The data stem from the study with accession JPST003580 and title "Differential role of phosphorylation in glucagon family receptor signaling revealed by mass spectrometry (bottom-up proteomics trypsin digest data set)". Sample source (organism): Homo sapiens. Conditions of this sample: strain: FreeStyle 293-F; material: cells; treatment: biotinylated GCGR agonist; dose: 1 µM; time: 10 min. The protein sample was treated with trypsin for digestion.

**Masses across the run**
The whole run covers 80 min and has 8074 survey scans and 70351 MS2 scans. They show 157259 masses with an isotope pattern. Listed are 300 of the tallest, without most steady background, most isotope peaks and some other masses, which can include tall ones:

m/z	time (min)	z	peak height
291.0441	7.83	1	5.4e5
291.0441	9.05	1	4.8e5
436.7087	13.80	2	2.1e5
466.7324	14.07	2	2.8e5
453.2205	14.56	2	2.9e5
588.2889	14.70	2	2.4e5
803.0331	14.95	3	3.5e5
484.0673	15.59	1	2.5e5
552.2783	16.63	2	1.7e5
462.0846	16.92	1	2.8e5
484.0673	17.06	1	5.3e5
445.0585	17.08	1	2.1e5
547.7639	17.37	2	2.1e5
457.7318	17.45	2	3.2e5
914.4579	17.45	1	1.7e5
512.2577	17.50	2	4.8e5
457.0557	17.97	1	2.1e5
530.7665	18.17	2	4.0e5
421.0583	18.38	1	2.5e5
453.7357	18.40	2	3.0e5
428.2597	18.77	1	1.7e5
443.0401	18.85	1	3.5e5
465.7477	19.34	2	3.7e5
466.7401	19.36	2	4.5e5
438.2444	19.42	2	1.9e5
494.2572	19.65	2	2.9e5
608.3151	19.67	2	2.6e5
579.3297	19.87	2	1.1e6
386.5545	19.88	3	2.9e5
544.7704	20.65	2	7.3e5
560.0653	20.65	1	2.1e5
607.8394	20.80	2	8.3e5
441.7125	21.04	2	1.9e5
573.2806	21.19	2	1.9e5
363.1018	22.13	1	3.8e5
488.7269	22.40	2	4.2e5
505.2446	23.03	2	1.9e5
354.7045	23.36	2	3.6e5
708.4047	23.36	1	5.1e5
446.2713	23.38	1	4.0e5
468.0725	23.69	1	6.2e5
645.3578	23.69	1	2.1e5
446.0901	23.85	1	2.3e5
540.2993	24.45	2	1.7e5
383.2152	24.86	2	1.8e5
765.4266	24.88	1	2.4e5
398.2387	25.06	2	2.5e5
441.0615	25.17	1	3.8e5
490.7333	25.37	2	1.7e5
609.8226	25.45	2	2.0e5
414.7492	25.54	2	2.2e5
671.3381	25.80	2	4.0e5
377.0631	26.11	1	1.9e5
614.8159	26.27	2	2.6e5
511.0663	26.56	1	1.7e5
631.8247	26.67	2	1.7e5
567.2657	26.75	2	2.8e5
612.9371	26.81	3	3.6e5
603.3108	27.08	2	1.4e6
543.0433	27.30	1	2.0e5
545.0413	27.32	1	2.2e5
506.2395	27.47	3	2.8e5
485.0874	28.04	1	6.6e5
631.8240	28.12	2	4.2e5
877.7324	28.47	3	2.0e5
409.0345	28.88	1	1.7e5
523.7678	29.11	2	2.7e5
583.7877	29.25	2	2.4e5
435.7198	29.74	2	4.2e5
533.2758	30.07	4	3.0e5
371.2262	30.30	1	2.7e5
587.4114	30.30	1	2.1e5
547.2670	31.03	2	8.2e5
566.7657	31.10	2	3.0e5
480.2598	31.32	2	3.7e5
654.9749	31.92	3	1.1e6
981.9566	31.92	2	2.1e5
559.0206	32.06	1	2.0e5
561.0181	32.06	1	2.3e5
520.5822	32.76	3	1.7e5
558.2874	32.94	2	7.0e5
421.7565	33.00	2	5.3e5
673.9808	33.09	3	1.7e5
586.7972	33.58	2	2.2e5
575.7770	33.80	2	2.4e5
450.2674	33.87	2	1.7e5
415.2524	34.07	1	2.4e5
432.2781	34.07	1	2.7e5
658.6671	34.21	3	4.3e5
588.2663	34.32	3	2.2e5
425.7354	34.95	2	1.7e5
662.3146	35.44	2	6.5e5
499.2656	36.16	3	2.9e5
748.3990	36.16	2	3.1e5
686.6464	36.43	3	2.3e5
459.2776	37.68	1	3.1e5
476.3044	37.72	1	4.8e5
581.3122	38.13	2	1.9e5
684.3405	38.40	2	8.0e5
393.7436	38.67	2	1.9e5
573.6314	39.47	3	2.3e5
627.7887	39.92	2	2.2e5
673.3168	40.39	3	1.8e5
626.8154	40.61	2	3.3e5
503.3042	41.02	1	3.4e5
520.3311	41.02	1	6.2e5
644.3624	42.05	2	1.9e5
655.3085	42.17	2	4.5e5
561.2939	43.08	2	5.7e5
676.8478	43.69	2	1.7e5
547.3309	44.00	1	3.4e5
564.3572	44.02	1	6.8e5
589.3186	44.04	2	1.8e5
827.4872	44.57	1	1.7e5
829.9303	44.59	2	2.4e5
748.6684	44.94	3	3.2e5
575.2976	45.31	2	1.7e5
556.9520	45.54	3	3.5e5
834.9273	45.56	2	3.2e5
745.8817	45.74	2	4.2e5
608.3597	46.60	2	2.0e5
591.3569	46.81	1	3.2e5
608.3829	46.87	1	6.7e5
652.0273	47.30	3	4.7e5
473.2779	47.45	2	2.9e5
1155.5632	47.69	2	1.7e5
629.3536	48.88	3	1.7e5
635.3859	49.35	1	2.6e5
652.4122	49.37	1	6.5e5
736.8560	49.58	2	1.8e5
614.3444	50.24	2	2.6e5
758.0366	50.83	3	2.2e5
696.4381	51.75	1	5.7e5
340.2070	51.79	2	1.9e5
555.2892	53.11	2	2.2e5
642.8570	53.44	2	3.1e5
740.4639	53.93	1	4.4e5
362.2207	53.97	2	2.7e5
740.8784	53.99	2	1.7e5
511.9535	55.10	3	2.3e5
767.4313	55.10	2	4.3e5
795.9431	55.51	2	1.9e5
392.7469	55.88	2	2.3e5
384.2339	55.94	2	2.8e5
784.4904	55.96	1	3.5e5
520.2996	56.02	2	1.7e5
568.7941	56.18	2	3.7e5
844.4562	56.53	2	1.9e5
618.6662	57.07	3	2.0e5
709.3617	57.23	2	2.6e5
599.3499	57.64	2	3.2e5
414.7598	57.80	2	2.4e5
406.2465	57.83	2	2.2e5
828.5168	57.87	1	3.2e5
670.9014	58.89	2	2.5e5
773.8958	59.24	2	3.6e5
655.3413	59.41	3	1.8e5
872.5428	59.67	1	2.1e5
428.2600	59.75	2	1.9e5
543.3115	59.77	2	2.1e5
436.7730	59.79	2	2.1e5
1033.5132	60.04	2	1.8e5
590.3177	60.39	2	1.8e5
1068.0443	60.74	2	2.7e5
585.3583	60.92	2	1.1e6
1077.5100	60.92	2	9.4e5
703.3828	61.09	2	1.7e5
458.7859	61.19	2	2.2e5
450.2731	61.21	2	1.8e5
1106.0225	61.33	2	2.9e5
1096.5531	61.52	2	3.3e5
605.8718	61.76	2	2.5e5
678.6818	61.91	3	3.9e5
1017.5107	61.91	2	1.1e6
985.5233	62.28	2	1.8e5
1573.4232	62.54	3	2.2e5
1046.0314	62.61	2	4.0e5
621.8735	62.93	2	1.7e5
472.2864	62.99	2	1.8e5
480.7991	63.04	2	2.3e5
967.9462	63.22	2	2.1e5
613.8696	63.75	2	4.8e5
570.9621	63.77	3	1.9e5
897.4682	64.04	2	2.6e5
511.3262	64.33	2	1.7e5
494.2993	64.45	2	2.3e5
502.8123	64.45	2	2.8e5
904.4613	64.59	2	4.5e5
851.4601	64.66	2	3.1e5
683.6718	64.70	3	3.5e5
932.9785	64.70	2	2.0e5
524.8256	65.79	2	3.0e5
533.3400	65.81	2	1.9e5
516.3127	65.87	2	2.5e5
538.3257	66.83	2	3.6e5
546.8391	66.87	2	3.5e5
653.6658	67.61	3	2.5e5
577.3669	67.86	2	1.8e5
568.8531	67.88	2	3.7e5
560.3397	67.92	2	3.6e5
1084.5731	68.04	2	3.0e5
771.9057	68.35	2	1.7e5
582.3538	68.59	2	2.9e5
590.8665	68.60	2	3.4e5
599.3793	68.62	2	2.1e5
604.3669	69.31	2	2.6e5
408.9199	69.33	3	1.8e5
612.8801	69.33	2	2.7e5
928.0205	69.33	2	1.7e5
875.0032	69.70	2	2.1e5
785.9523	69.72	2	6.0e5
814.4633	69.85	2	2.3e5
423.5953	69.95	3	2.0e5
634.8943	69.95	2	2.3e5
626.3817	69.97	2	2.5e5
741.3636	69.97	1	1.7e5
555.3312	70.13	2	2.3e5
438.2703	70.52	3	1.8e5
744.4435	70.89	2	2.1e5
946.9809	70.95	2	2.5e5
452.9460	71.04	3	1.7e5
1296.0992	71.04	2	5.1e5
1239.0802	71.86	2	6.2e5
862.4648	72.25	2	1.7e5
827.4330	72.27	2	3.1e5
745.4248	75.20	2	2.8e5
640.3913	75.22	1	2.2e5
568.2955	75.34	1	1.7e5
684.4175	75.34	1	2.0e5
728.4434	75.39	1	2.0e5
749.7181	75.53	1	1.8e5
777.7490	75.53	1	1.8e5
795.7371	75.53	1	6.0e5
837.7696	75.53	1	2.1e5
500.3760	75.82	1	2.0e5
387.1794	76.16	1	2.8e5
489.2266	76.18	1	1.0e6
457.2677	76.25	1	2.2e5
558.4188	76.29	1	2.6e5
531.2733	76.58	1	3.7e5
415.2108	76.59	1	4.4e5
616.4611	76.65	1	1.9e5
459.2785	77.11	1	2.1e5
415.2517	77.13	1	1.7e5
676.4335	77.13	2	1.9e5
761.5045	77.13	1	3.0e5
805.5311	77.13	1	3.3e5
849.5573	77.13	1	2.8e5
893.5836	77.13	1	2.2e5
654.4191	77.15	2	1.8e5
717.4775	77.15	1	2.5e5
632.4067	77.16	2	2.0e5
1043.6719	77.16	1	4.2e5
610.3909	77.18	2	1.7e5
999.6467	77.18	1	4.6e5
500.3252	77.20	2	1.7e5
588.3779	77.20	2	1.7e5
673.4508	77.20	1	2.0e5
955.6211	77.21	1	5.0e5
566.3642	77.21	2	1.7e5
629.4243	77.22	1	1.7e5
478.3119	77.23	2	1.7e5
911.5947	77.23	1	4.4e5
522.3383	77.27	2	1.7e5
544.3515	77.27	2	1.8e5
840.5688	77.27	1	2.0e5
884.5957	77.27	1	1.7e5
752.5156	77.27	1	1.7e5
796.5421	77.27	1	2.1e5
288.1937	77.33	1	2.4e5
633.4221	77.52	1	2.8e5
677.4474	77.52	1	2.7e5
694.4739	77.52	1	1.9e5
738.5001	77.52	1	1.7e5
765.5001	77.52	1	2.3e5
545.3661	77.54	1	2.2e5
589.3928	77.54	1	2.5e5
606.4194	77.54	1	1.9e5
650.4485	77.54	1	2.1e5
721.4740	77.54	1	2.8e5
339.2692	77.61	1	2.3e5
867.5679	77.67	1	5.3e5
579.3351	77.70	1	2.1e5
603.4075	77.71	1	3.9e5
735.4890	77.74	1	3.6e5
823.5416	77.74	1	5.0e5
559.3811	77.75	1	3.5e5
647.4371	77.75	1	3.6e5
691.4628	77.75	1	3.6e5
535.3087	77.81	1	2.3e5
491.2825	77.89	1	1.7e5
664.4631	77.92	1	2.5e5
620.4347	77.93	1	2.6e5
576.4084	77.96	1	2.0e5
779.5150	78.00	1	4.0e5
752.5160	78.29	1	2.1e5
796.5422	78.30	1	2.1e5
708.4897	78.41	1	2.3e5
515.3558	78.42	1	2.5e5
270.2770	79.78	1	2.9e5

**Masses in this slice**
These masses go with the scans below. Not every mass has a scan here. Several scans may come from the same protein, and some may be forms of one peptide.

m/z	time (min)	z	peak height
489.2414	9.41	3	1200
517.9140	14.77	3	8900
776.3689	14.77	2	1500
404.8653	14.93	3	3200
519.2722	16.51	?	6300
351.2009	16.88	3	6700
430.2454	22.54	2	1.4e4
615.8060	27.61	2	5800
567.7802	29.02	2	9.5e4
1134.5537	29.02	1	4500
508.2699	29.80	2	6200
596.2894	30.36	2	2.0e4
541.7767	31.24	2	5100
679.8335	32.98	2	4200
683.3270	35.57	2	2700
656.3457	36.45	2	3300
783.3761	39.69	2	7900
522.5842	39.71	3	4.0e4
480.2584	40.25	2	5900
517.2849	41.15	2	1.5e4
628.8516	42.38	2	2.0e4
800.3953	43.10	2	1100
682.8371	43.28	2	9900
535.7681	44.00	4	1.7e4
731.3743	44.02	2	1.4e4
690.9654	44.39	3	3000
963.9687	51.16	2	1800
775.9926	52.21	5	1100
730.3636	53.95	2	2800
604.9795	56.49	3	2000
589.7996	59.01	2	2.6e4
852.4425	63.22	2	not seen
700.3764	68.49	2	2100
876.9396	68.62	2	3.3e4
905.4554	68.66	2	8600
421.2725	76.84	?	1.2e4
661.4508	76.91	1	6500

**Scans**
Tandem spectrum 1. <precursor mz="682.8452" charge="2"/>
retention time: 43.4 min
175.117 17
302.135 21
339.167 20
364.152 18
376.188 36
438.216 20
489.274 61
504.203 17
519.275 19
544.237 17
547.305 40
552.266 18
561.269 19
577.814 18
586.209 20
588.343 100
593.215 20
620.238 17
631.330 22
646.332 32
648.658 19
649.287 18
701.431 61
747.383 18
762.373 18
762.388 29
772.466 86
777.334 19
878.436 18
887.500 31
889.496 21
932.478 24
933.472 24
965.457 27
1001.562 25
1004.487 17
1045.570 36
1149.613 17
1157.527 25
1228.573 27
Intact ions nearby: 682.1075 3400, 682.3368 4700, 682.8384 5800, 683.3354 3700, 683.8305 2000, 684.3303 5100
Peak assignments:
175.12,y1
364.15,b3
376.19,y3
489.27,y4
588.34,y5
593.22,b5
701.43,y6
772.47,y7
777.33,b7
887.50,y8
Likeliest peptide: SEFNDAIVISNR (99%)
Source protein: Neuralized-like protein 4 (NEURL4, Q96JN8)

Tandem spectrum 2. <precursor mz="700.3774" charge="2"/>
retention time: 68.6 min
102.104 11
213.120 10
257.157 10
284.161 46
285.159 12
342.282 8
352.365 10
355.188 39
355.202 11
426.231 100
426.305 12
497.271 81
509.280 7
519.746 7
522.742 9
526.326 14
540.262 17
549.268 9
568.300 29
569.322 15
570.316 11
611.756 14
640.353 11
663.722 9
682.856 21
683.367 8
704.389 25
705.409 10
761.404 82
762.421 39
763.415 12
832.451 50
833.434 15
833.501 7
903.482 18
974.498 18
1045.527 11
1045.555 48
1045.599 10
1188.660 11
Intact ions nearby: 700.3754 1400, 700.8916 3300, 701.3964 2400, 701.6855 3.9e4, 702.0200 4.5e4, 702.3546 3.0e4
Peak assignments:
213.12,b2
284.16,b3
355.20,b4
426.23,b5
497.27,b6
568.30,b7
704.39,y5
761.40,y6
832.45,y7
903.48,y8
1045.56,y10
Likeliest peptide: [+42.0106]-AVAAAAAAGPVFWR (99%)
Source protein: CDP-diacylglycerol--glycerol-3-phosphate 3-phosphatidyltransferase, mitochondrial (PGS1, Q32NB8)

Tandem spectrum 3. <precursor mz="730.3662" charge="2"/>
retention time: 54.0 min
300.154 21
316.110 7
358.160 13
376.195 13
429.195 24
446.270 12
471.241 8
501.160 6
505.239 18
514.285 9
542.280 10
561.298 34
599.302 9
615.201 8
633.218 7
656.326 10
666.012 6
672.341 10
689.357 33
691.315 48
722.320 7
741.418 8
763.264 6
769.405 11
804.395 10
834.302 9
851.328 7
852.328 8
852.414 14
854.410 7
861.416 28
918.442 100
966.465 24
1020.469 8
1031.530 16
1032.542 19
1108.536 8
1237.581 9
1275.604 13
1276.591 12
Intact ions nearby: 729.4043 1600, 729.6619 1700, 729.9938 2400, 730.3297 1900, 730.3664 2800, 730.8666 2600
Peak assignments:
300.15,b3
358.16,int(DEL)
376.20,y3
429.20,b4
505.24,y4
514.29,a5
542.28,b5
599.30,b6
656.33,b7
691.32,y5
741.42,a8
769.41,b8
804.40,y6
861.42,y7
918.44,y8
1031.53,y9
1032.54,y9 iso1
1275.60,y11
Likeliest peptide: LADELGGLWENSR (99%)
Source protein: Speckle-type POZ protein (SPOP, O43791)

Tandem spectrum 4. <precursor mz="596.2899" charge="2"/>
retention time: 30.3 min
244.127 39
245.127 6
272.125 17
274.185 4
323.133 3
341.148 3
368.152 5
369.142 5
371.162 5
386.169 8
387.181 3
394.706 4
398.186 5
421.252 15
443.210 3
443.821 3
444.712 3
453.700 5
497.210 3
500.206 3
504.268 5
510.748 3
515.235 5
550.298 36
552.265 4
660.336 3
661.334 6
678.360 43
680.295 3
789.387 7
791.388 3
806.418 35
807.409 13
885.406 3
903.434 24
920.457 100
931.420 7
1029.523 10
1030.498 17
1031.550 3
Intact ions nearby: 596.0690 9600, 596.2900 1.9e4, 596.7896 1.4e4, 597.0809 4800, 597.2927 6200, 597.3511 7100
Peak assignments:
244.13,a2
272.13,b2
274.19,y2
368.15,b3-H2O
369.14,b3-NH3
386.17,b3
394.71,y6-H2O(2+)
421.25,y3
550.30,y4
660.34,y5-H2O
661.33,y5-NH3
678.36,y5
789.39,y6-NH3
806.42,y6
903.43,y7-NH3
920.46,y7
Likeliest peptide: [+57.0215]-DVNQQEFVR (55%) or D[+57.0215]VNQQEFVR (10%)
The fragments leave the site open.
Source protein: Small ribosomal subunit protein eS19 (RPS19, P39019), if the peptide is right

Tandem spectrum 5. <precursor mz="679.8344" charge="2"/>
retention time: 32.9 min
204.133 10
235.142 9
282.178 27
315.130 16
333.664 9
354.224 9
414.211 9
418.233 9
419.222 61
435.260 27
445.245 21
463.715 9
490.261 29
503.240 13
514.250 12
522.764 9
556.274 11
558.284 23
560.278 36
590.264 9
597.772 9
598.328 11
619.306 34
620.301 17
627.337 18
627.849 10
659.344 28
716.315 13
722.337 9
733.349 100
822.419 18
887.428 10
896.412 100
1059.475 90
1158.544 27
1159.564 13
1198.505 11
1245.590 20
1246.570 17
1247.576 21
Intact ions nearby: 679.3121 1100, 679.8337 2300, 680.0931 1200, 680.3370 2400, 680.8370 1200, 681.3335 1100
Peak assignments: no assignments
Likeliest peptide: no confident match

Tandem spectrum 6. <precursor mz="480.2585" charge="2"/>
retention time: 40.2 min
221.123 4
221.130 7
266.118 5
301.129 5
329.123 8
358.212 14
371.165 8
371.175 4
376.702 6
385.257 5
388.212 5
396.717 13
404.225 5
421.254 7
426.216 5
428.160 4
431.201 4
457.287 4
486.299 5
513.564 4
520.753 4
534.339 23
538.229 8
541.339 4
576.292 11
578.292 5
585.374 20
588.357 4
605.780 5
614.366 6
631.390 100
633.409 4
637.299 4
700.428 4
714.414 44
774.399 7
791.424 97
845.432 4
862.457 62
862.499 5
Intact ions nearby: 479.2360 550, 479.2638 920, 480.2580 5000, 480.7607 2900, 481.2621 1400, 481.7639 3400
Peak assignments:
301.13,a3
329.12,b3
358.21,int(PLF)
371.18,int(C[+57.0215]PL)
404.23,y3-NH3
421.25,y3
534.34,y4
614.37,y5-NH3
631.39,y5
774.40,y6-NH3
791.42,y6
845.43,y7-NH3
862.46,y7
Likeliest peptide: PAC[+57.0215]PLFVR (99%)
Source protein: Transmembrane protein 33 (TMEM33, P57088)

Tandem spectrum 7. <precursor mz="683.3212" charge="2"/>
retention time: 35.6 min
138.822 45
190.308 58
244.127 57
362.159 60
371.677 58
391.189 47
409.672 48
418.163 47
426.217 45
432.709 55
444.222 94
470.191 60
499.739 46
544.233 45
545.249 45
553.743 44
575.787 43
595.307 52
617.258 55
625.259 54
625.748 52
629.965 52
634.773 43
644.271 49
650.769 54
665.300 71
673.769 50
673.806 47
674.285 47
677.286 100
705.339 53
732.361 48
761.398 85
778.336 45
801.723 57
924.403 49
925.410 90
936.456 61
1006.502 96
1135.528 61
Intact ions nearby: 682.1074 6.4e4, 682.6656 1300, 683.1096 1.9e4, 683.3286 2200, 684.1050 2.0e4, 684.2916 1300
Peak assignments:
426.22,y4-H2O
444.22,y4
761.40,y7
1006.50,y10
1135.53,y11
Likeliest peptide: TEEASSGFLPGDR (90%)
Source protein: LIM domain only protein 7 (LMO7, Q8WWI1)

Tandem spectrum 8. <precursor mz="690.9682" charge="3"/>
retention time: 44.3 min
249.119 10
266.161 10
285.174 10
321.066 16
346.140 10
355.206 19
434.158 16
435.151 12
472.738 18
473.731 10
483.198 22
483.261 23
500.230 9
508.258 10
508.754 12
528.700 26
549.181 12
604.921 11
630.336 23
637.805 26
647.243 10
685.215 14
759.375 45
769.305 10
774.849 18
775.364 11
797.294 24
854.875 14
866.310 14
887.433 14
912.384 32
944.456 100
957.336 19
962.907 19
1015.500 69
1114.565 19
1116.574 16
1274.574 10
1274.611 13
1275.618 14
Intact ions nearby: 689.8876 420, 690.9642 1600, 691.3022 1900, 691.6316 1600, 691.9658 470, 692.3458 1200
Peak assignments:
249.12,b2
266.16,y2-H2O
321.07,int(C[+57.0215]C[+57.0215])
346.14,b3-H2O
355.21,y3
472.74,y8(2+)
483.26,y4
508.26,y9(2+)
549.18,int(DC[+57.0215]C[+57.0215]L)
630.34,y5
637.81,y11(2+)
759.38,y6
769.31,a6
797.29,b6
887.43,y7
944.46,y8
957.34,b7
962.91,b16(2+)
1015.50,y9
1114.57,y10
1274.61,y11
1275.62,y11 iso1
Likeliest peptide: FTDC[+57.0215]C[+57.0215]LC[+57.0215]VAGQEFQAHK (99%)
Source protein: Speckle-type POZ protein (SPOP, O43791)

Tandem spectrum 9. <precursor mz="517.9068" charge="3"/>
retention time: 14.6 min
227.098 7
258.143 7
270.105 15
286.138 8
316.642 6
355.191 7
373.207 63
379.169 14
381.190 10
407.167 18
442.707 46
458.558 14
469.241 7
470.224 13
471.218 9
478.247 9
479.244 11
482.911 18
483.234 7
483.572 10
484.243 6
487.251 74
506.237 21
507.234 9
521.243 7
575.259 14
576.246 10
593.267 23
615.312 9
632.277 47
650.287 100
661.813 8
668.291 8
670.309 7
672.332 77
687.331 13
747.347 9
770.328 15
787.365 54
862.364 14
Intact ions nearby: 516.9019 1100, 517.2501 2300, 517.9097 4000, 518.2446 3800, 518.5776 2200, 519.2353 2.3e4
Peak assignments:
258.14,y2-H2O
270.11,b3-H2O
355.19,y3-H2O
373.21,y3
381.19,int(GHVS)
407.17,b4-H2O
442.71,y8(2+)
469.24,y4-H2O
470.22,y4-NH3
471.22,y9(2+)
487.25,y4
506.24,b5-H2O
593.27,b6-H2O
615.31,y5
650.29,b7-H2O
668.29,b7
672.33,y6
747.35,b8-H2O
770.33,y7-NH3
787.37,y7
862.36,b9-H2O
Likeliest peptide: ETGHVSGPDGQNPEK (99%)
Source protein: Fanconi anemia group I protein (FANCI, Q9NVI1)

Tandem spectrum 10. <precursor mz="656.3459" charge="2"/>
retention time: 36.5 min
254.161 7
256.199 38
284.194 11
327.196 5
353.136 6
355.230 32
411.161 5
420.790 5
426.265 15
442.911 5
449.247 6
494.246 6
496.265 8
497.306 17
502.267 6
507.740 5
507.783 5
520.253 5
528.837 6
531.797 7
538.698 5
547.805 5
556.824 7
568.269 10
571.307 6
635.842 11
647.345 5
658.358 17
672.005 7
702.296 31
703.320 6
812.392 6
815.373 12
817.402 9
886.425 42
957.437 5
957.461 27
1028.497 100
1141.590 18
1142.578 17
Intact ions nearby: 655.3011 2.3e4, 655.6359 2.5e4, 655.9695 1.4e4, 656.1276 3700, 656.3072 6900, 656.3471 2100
Peak assignments:
256.20,a2
284.19,b2
355.23,b3
426.27,b4
497.31,b5
647.35,precursor-H2O(2+)
702.30,y5
815.37,y6
886.43,y7
957.46,y8
1028.50,y9
1141.59,y10
Likeliest peptide: [+57.0215]-ILAAALTEC[+57.0215]HR (85%)
Source protein: Ran GTPase-activating protein 1 (RANGAP1, P46060)

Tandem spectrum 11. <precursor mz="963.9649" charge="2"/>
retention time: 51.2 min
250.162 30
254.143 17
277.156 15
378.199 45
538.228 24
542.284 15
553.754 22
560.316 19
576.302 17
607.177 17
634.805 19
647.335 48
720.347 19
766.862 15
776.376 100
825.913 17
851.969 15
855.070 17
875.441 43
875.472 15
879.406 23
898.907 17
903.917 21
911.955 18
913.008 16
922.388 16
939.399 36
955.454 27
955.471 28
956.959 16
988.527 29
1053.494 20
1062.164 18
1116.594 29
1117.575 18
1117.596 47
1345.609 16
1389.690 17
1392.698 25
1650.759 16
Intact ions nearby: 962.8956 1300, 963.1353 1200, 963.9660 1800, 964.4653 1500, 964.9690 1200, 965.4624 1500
Peak assignments:
277.16,b2
378.20,b3
538.23,b4
542.28,y5-H2O
647.34,y6
766.86,y13-NH3(2+)
776.38,y7
875.44,y8
898.91,y15-NH3(2+)
922.39,b7-NH3
939.40,b7
955.45,precursor-NH3(2+)
988.53,y9
1116.59,y10
1389.69,y12
1650.76,y14
Likeliest peptide: IYTC[+57.0215]C[+57.0215]IQLVESGDLQK (99%)
Source protein: Fanconi anemia group I protein (FANCI, Q9NVI1)

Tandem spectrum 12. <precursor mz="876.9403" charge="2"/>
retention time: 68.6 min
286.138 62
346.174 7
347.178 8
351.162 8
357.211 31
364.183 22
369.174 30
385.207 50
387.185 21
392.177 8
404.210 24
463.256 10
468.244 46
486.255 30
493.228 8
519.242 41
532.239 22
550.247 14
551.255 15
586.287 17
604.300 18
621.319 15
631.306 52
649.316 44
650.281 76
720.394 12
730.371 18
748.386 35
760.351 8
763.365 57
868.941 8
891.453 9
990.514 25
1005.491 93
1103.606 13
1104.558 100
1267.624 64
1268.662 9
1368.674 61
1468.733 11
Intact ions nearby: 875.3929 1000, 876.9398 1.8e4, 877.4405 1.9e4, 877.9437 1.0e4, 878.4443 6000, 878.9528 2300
Peak assignments:
286.14,b3
357.21,a4
385.21,b4
387.19,y4-NH3
404.21,y4
463.26,int(VTYV)
468.24,b5-H2O
486.26,b5
493.23,int(EVTY)
519.24,y5
621.32,a6
631.31,b6-H2O
649.32,b6
650.28,y6
720.39,a7
730.37,b7-H2O
748.39,b7
763.37,y7
990.51,b9
1005.49,y9
1103.61,b10
1104.56,y10
1267.62,y11
1368.67,y12
Likeliest peptide: VGEVTYVELLMDAEGK (99%)
Source protein: Heterogeneous nuclear ribonucleoprotein M (HNRNPM, P52272)

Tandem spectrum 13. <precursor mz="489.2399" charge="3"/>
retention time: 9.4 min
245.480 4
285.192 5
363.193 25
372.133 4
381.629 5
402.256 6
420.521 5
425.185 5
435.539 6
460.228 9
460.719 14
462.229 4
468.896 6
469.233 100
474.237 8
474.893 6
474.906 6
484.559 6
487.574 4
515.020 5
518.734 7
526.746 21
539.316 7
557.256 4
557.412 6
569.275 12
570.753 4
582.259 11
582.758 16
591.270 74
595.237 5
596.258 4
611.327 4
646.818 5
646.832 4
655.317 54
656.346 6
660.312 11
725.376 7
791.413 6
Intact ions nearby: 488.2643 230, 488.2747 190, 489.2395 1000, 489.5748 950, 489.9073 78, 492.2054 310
Peak assignments:
285.19,b2
363.19,y6(2+)
402.26,y3
460.23,y8-H2O(2+)
460.72,y8-NH3(2+)
469.23,y8(2+)
526.75,y9(2+)
539.32,y4
582.26,y10-H2O(2+)
582.76,y10-NH3(2+)
591.27,y10(2+)
655.32,y11(2+)
725.38,y6
Likeliest peptide: [+57.0215]-VKEDPDGEHARR (85%)
Source protein: Heterogeneous nuclear ribonucleoprotein M (HNRNPM, P52272)

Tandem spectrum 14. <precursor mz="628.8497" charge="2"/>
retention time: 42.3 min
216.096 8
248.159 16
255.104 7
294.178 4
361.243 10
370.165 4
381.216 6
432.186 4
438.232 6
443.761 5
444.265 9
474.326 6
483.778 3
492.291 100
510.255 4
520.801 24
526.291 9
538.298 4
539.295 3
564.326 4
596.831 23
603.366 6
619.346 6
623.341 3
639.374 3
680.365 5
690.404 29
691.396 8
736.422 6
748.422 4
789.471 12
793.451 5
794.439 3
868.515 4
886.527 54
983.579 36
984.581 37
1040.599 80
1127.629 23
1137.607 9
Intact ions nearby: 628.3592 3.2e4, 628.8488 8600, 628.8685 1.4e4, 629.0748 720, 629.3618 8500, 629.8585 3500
Peak assignments:
294.18,y2
381.22,y3
510.26,y4
623.34,y5
Likeliest peptide: KYRVSIESFK (40%) or EPVSLPGIMRR as its M+2 isotope (25%)
Different peptides fit this precursor.

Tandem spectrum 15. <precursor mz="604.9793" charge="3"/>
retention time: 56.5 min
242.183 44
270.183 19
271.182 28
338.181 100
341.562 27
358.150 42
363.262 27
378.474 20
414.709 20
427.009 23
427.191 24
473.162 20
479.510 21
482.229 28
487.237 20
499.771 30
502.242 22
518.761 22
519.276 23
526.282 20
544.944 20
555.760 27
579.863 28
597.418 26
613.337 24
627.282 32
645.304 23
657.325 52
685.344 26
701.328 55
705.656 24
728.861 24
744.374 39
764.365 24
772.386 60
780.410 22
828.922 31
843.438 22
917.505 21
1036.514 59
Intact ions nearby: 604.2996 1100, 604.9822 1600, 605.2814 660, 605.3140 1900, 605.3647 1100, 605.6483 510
Peak assignments:
242.18,a2
270.18,b2
338.18,y2
358.15,int(GYH)
518.76,y8(2+)
685.34,y11(2+)
701.33,y5
728.86,y12(2+)
772.39,y13(2+)
828.92,y14(2+)
1036.51,y8
Likeliest peptide: [+57.0215]-VLSSLGYHVVTFDYR (80%)
Source protein: Lysophosphatidylserine lipase ABHD12 (ABHD12, Q8N2K0), if the peptide is right

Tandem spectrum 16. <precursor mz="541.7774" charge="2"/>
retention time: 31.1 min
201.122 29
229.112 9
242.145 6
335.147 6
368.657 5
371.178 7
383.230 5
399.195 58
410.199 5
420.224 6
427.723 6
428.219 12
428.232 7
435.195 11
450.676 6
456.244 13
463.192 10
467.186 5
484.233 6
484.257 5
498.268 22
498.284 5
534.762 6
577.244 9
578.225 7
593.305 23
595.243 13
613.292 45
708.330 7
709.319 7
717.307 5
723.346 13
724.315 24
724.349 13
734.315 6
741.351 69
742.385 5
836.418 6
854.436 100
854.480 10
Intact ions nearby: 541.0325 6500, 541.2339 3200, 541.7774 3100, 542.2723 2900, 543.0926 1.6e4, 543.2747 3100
Peak assignments:
201.12,a2
371.18,y6(2+)
399.20,y3
427.72,y7(2+)
456.24,int(LQDV)
467.19,int(DVHD)
484.26,y8(2+)
498.27,y4
613.29,y5
723.35,y6-H2O
724.32,y6-NH3
741.35,y6
836.42,y7-H2O
854.44,y7
Likeliest peptide: DILQDVHDK (99%)
Source protein: Nuclear pore complex protein Nup205 (NUP205, Q92621)

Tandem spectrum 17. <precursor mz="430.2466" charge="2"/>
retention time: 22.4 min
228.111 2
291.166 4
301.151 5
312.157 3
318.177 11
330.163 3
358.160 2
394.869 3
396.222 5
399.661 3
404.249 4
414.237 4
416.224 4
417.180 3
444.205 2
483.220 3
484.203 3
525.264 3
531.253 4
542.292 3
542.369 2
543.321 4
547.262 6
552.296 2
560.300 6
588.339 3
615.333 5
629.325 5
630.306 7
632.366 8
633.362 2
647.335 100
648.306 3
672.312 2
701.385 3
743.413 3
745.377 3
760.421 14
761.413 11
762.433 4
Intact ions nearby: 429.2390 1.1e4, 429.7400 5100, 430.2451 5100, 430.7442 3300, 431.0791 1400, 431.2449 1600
Peak assignments:
301.15,y3-NH3
318.18,y3
414.24,y4-NH3
542.29,y5-H2O
560.30,y5
629.33,y6-H2O
630.31,y6-NH3
647.34,y6
760.42,y7
Likeliest peptide: VISELNGK (85%)

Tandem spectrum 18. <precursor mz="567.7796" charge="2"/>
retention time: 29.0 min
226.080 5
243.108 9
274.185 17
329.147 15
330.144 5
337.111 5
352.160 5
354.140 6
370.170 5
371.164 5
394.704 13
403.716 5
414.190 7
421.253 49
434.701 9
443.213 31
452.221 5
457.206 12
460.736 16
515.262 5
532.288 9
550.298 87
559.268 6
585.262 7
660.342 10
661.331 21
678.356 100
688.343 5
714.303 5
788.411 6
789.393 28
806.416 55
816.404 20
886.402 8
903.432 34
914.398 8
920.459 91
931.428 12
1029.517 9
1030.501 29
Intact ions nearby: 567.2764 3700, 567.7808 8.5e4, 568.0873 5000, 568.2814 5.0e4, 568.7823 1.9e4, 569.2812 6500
Peak assignments:
243.11,int(NQ)
274.19,y2
329.15,b3
394.70,y6-H2O(2+)
403.72,y6(2+)
421.25,y3
452.22,y7-NH3(2+)
457.21,b4
460.74,y7(2+)
532.29,y4-H2O
550.30,y4
559.27,precursor-NH3(2+)
585.26,b5
660.34,y5-H2O
661.33,y5-NH3
678.36,y5
714.30,b6
788.41,y6-H2O
789.39,y6-NH3
806.42,y6
903.43,y7-NH3
920.46,y7
Likeliest peptide: DVNQQEFVR (99%)
Source protein: Small ribosomal subunit protein eS19 (RPS19, P39019)

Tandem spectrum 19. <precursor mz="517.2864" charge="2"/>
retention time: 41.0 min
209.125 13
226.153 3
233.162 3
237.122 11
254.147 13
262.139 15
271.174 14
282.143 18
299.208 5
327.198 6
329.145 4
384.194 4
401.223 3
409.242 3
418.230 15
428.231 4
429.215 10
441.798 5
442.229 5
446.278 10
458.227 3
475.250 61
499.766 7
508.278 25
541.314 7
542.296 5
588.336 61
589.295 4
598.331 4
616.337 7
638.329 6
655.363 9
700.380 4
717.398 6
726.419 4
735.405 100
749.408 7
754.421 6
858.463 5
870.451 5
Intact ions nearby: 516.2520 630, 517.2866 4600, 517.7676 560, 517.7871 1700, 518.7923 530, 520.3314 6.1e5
Peak assignments: no assignments
Likeliest peptide: unassigned

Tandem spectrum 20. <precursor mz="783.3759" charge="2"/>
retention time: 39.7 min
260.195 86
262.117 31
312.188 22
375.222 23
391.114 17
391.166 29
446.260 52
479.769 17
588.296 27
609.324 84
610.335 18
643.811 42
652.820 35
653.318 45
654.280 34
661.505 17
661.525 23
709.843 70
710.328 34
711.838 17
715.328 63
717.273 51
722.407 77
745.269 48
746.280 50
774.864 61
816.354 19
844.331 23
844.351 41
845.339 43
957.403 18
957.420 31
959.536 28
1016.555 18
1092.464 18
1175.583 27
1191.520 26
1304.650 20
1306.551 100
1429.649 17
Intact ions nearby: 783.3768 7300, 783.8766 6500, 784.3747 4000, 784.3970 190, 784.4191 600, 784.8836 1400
Peak assignments:
260.20,y2
262.12,b2
375.22,y3
391.17,b3
446.26,y4
479.77,y8(2+)
588.30,y10(2+)
609.32,y5
643.81,y11-H2O(2+)
652.82,y11(2+)
653.32,y11(2+) iso1
709.84,y12(2+)
710.33,b12(2+)
717.27,a6
722.41,y6
745.27,b6
774.86,precursor-NH3(2+)
844.33,b7
957.42,b8
1175.58,y10
1191.52,b10
1306.55,b11
Likeliest peptide: FNEC[+57.0215]GHVLYADIK (99%)
Source protein: Heterogeneous nuclear ribonucleoprotein M (HNRNPM, P52272)

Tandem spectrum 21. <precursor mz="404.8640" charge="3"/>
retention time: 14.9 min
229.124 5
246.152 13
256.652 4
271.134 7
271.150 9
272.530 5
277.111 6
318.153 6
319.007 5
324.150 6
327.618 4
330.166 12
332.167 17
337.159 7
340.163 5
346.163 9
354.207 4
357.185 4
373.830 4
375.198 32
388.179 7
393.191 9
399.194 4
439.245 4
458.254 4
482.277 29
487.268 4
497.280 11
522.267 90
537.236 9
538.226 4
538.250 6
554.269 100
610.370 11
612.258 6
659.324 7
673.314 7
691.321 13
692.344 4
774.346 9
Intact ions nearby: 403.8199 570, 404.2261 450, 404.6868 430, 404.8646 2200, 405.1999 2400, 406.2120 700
Peak assignments:
246.15,y2
271.15,b2
330.17,y5(2+)
337.16,b6-H2O(2+)
346.16,b6(2+)
357.19,y3-H2O
375.20,y3
399.19,precursor-NH3(3+)
439.25,b4
522.27,y4
537.24,b5-NH3
554.27,b5
659.32,y5
673.31,b6-H2O
691.32,b6
774.35,y6
Likeliest peptide: NRPADHFEAR (99%)
Source protein: Acireductone dioxygenase (ADI1, Q9BV57)

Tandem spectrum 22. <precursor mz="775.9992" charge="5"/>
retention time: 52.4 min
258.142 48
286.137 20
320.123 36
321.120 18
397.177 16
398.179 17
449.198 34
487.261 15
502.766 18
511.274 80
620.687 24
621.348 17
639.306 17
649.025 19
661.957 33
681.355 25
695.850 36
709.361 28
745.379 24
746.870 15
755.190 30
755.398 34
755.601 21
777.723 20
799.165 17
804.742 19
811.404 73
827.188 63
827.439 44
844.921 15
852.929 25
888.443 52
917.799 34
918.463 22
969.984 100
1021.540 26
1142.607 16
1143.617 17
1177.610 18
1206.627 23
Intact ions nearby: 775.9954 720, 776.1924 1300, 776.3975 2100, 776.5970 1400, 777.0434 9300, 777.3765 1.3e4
Peak assignments:
320.12,b3
502.77,y9-NH3(2+)
511.27,y9(2+)
709.36,y14(2+)
746.87,b13-NH3(2+)
811.40,y7
888.44,y18(2+)
1021.54,y9
1206.63,y11
Likeliest peptide: GDFFPPERPQQLPH[+57.0215]GLGGIGMGLGPGGQPIDANHLNK (25%) or [+57.0215]-GDFFPPERPQQLPHGLGGIGMGLGPGGQPIDANHLNK (5%) or GDFFPPE[+57.0215]RPQQLPHGLGGIGMGLGPGGQPIDANHLNK (5%)
The fragments leave the site open.
Source protein: Heterogeneous nuclear ribonucleoprotein M (HNRNPM, P52272), if the peptide is right

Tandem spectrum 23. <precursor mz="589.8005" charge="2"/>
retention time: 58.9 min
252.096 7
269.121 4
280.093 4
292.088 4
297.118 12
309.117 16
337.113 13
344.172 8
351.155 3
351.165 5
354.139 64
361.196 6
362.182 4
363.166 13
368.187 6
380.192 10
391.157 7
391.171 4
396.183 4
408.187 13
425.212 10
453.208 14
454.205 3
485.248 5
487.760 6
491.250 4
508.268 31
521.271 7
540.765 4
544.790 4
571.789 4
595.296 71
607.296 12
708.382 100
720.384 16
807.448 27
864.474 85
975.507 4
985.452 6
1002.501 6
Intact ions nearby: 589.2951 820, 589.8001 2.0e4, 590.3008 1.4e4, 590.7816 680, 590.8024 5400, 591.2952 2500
Peak assignments:
297.12,b2-H2O
344.17,y2-NH3
354.14,b3-H2O
361.20,y2
453.21,b4-H2O
487.76,y8-H2O(2+)
508.27,y3
595.30,y4
708.38,y5
807.45,y6
864.47,y7
975.51,y8-NH3
Likeliest peptide: E[+57.0215]QGVLSFWR (40%) or [+57.0215]-EQGVLSFWR (30%)
The fragments leave the site open.
Source protein: ADP/ATP translocase 2 (SLC25A5, P05141) (or a close relative), if the peptide is right

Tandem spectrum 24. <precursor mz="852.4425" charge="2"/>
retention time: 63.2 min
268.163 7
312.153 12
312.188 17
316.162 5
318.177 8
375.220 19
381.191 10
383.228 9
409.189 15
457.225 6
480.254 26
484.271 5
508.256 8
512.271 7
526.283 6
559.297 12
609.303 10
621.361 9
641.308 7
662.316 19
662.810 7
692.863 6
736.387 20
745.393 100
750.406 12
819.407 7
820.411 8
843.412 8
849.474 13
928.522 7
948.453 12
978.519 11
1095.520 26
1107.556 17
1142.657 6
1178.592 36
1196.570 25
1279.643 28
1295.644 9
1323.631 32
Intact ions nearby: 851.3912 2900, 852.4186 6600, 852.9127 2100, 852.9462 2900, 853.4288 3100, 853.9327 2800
Peak assignments:
312.15,b3
375.22,y3
383.23,int(PLTA)
512.27,int(PLTAE)
526.28,b5
621.36,y5
736.39,y13-H2O(2+)
745.39,y13(2+)
750.41,y6
849.47,y7
978.52,y8
1107.56,y9
1178.59,y10
1279.64,y11
Likeliest peptide: DVPLTAEEVEFVVEK (99%)
Source protein: Fanconi anemia group I protein (FANCI, Q9NVI1)
Looks chimeric with: GFGFVTFESEDIVEK, charge 2, m/z 852.41; its peaks: b4 409.19, b5 508.26, b6 609.30, y7 819.41, y8 948.45, y9 1095.52, y10 1196.57, y11 1295.64

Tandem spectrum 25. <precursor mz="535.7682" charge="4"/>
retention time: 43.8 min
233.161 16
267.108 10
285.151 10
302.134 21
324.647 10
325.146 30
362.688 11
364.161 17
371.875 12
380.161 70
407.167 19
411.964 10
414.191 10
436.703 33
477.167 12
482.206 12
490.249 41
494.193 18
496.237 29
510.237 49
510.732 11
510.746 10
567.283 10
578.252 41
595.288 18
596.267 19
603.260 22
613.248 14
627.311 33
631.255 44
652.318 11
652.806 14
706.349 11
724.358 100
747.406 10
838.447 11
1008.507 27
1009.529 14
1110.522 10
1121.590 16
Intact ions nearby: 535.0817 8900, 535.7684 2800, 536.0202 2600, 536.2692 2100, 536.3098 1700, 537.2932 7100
Peak assignments:
1121.59,y11
Likeliest peptide: FADGSAVVQSGDTAVMVTAVSK (55%)
Source protein: Polyribonucleotide nucleotidyltransferase 1, mitochondrial (PNPT1, Q8TCS8), if the peptide is right

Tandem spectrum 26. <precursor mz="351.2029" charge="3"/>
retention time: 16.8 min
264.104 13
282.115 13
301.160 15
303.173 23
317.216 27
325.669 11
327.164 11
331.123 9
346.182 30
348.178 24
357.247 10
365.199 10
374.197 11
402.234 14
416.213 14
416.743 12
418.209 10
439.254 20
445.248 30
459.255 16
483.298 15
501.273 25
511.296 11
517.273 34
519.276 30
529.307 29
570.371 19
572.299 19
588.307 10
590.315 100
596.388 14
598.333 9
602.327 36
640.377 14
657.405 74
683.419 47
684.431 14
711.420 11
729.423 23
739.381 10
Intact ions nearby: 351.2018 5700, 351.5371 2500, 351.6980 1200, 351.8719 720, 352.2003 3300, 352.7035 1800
Peak assignments:
264.10,b2-H2O
282.12,b2
348.18,b6(2+)
357.25,y3
570.37,y5
640.38,y6-NH3
657.41,y6
Likeliest peptide: [+57.0215]-HSLSGRPLK (30%) or H[+57.0215]SLSGRPLK (10%)
The fragments leave the site open.
Source protein: Heterogeneous nuclear ribonucleoprotein M (HNRNPM, P52272), if the peptide is right

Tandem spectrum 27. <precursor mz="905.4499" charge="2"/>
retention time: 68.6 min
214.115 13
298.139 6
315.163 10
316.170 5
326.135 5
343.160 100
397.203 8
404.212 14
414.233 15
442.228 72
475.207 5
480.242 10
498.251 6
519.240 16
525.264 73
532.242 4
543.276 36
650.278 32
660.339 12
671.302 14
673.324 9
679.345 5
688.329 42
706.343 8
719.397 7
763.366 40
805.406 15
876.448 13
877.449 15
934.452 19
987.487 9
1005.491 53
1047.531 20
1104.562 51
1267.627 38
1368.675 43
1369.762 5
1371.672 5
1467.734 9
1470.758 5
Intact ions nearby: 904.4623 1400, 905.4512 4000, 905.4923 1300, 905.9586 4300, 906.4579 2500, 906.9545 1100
Compared with scan 12, the neutral mass is about 57.02 Da heavier. Recurring here: that scan's y4, y5, y6, y7, y9, y10, y11 and y12. Moved by the same mass: that scan's b3 to 343.16, b4 to 442.23, b5 to 543.28, b6 to 706.34, b7 to 805.41.
Peak assignments:
214.12,b2
315.16,a3
343.16,b3
404.21,y4
414.23,a4
442.23,b4
519.24,y5
525.26,b5-H2O
543.28,b5
650.28,y6
688.33,b6-H2O
706.34,b6
763.37,y7
805.41,b7
876.45,y8
934.45,b8
987.49,y9-H2O
1005.49,y9
1047.53,b9
1104.56,y10
1267.63,y11
1368.68,y12
1467.73,y13
Likeliest peptide: [+57.0215]-VGEVTYVELLMDAEGK (75%)
Source protein: Heterogeneous nuclear ribonucleoprotein M (HNRNPM, P52272), if the peptide is right

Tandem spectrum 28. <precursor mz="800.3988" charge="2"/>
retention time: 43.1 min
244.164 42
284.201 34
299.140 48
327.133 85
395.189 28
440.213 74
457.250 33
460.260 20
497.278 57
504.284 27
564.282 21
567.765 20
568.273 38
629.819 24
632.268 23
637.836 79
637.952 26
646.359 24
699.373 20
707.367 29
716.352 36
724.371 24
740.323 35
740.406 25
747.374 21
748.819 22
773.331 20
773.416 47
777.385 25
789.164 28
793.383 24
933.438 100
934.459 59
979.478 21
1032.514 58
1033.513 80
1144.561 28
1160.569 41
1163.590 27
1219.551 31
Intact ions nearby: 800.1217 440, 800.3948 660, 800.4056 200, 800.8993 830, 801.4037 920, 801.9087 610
Peak assignments:
244.16,y2
299.14,a2
327.13,b2
440.21,b3
568.27,b4
773.42,y8
933.44,y9
1032.51,y10
1160.57,y11
Likeliest peptide: YYLQVC[+57.0215]QSSGGIPK (90%)
Source protein: Fanconi anemia group I protein (FANCI, Q9NVI1)

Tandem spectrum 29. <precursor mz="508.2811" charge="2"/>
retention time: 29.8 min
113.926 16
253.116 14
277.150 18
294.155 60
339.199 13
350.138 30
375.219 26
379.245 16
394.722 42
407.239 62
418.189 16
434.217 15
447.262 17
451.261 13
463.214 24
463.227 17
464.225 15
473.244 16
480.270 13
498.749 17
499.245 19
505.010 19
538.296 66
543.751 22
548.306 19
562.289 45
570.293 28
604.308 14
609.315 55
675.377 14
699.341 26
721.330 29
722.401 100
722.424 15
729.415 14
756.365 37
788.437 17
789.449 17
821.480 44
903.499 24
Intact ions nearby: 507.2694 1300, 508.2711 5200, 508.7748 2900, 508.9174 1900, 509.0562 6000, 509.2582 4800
Against scan 20, this peptide measures about 550.19 Da lighter. Recurring here: scan 20's y3, y5 and y6. Moved by the same mass: scan 20's b8 to 407.24 (b4 here), b11 to 756.37 (b7 here).
Peak assignments:
294.16,b3
375.22,y3
379.25,a4
407.24,b4
463.21,int(LYAD)
570.29,b5
609.32,y5
722.40,y6
756.37,b7
821.48,y7
Likeliest peptide: GHVLYADIK (98%)
Source protein: Heterogeneous nuclear ribonucleoprotein M (HNRNPM, P52272)

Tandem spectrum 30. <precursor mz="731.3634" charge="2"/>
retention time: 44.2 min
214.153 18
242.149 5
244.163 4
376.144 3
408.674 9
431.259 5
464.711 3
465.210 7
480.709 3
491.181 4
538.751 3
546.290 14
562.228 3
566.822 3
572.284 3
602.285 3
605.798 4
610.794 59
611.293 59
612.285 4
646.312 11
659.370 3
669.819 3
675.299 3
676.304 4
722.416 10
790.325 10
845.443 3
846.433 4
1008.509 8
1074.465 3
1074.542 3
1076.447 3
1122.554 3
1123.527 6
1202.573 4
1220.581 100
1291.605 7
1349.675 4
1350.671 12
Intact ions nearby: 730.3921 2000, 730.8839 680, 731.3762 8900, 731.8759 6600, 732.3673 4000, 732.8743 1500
Peak assignments:
214.15,a2
242.15,b2
431.26,y4
491.18,int(PDYD)
546.29,y5
602.29,y11-NH3(2+)
610.79,y11(2+)
611.29,y11(2+) iso1
646.31,y12(2+)
659.37,y6
675.30,int(PDYDAL)
845.44,y8
1008.51,y9
1123.53,y10
1202.57,y11-H2O
1220.58,y11
1291.61,y12
Likeliest peptide: [+57.0215]-LAPDYDALDVANK (85%)
Source protein: Large ribosomal subunit protein uL23 (RPL23A, P62750)

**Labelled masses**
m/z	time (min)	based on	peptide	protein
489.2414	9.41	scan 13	[+57.0215]-VKEDPDGEHARR	HNRNPM
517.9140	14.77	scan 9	ETGHVSGPDGQNPEK	FANCI
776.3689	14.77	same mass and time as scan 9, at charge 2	ETGHVSGPDGQNPEK	FANCI
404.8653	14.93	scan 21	NRPADHFEAR	ADI1
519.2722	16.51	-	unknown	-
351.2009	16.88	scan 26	[+57.0215]-HSLSGRPLK (only a guess)	HNRNPM, if the peptide is right
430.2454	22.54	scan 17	VISELNGK	-
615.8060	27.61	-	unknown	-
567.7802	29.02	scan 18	DVNQQEFVR	RPS19
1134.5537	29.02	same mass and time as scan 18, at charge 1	DVNQQEFVR	RPS19
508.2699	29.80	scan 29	GHVLYADIK	HNRNPM
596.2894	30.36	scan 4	[+57.0215]-DVNQQEFVR (uncertain)	RPS19, if the peptide is right
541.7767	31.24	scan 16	DILQDVHDK	NUP205
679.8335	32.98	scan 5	unknown	-
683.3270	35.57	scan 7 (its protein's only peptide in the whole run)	TEEASSGFLPGDR	LMO7 (rests on one peptide)
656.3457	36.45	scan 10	[+57.0215]-ILAAALTEC[+57.0215]HR	RANGAP1
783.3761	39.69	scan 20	FNEC[+57.0215]GHVLYADIK	HNRNPM
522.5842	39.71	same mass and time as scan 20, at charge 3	FNEC[+57.0215]GHVLYADIK	HNRNPM
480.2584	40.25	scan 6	PAC[+57.0215]PLFVR	TMEM33
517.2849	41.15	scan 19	unknown	-
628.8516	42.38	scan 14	KYRVSIESFK (only a guess)	-
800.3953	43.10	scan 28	YYLQVC[+57.0215]QSSGGIPK	FANCI
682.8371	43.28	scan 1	SEFNDAIVISNR	NEURL4
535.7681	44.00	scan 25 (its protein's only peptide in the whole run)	FADGSAVVQSGDTAVMVTAVSK (uncertain)	PNPT1, if the peptide is right (rests on one peptide)
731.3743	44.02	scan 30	[+57.0215]-LAPDYDALDVANK	RPL23A
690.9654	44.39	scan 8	FTDC[+57.0215]C[+57.0215]LC[+57.0215]VAGQEFQAHK	SPOP
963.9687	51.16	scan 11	IYTC[+57.0215]C[+57.0215]IQLVESGDLQK	FANCI
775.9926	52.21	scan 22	GDFFPPERPQQLPH[+57.0215]GLGGIGMGLGPGGQPIDANHLNK (only a guess)	HNRNPM, if the peptide is right
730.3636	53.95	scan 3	LADELGGLWENSR	SPOP
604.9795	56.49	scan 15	[+57.0215]-VLSSLGYHVVTFDYR (uncertain)	ABHD12, if the peptide is right
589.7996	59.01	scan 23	E[+57.0215]QGVLSFWR (only a guess)	SLC25A5 (or a close relative), if the peptide is right
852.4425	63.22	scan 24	DVPLTAEEVEFVVEK	FANCI
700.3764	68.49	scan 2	[+42.0106]-AVAAAAAAGPVFWR	PGS1
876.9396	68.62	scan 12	VGEVTYVELLMDAEGK	HNRNPM
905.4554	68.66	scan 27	[+57.0215]-VGEVTYVELLMDAEGK (uncertain)	HNRNPM, if the peptide is right
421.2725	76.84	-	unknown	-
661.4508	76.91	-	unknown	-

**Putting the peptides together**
- Scans 3 and 8: 2 peptides of Speckle-type POZ protein (SPOP, O43791). These scans cover residues 186-215 of its 374 residues.
- Scans 9, 11, 24 and 28: 4 peptides of Fanconi anemia group I protein (FANCI, Q9NVI1). These scans cover residues 68-83, 183-197, 855-869 and 1179-1192 of its 1328 residues.
- Scans 12, 13, 20 and 29: 4 peptides of Heterogeneous nuclear ribonucleoprotein M (HNRNPM, P52272). These scans cover residues 95-110, 144-155 and 673-685 of its 730 residues. Scans 22, 26 and 27 may belong here too.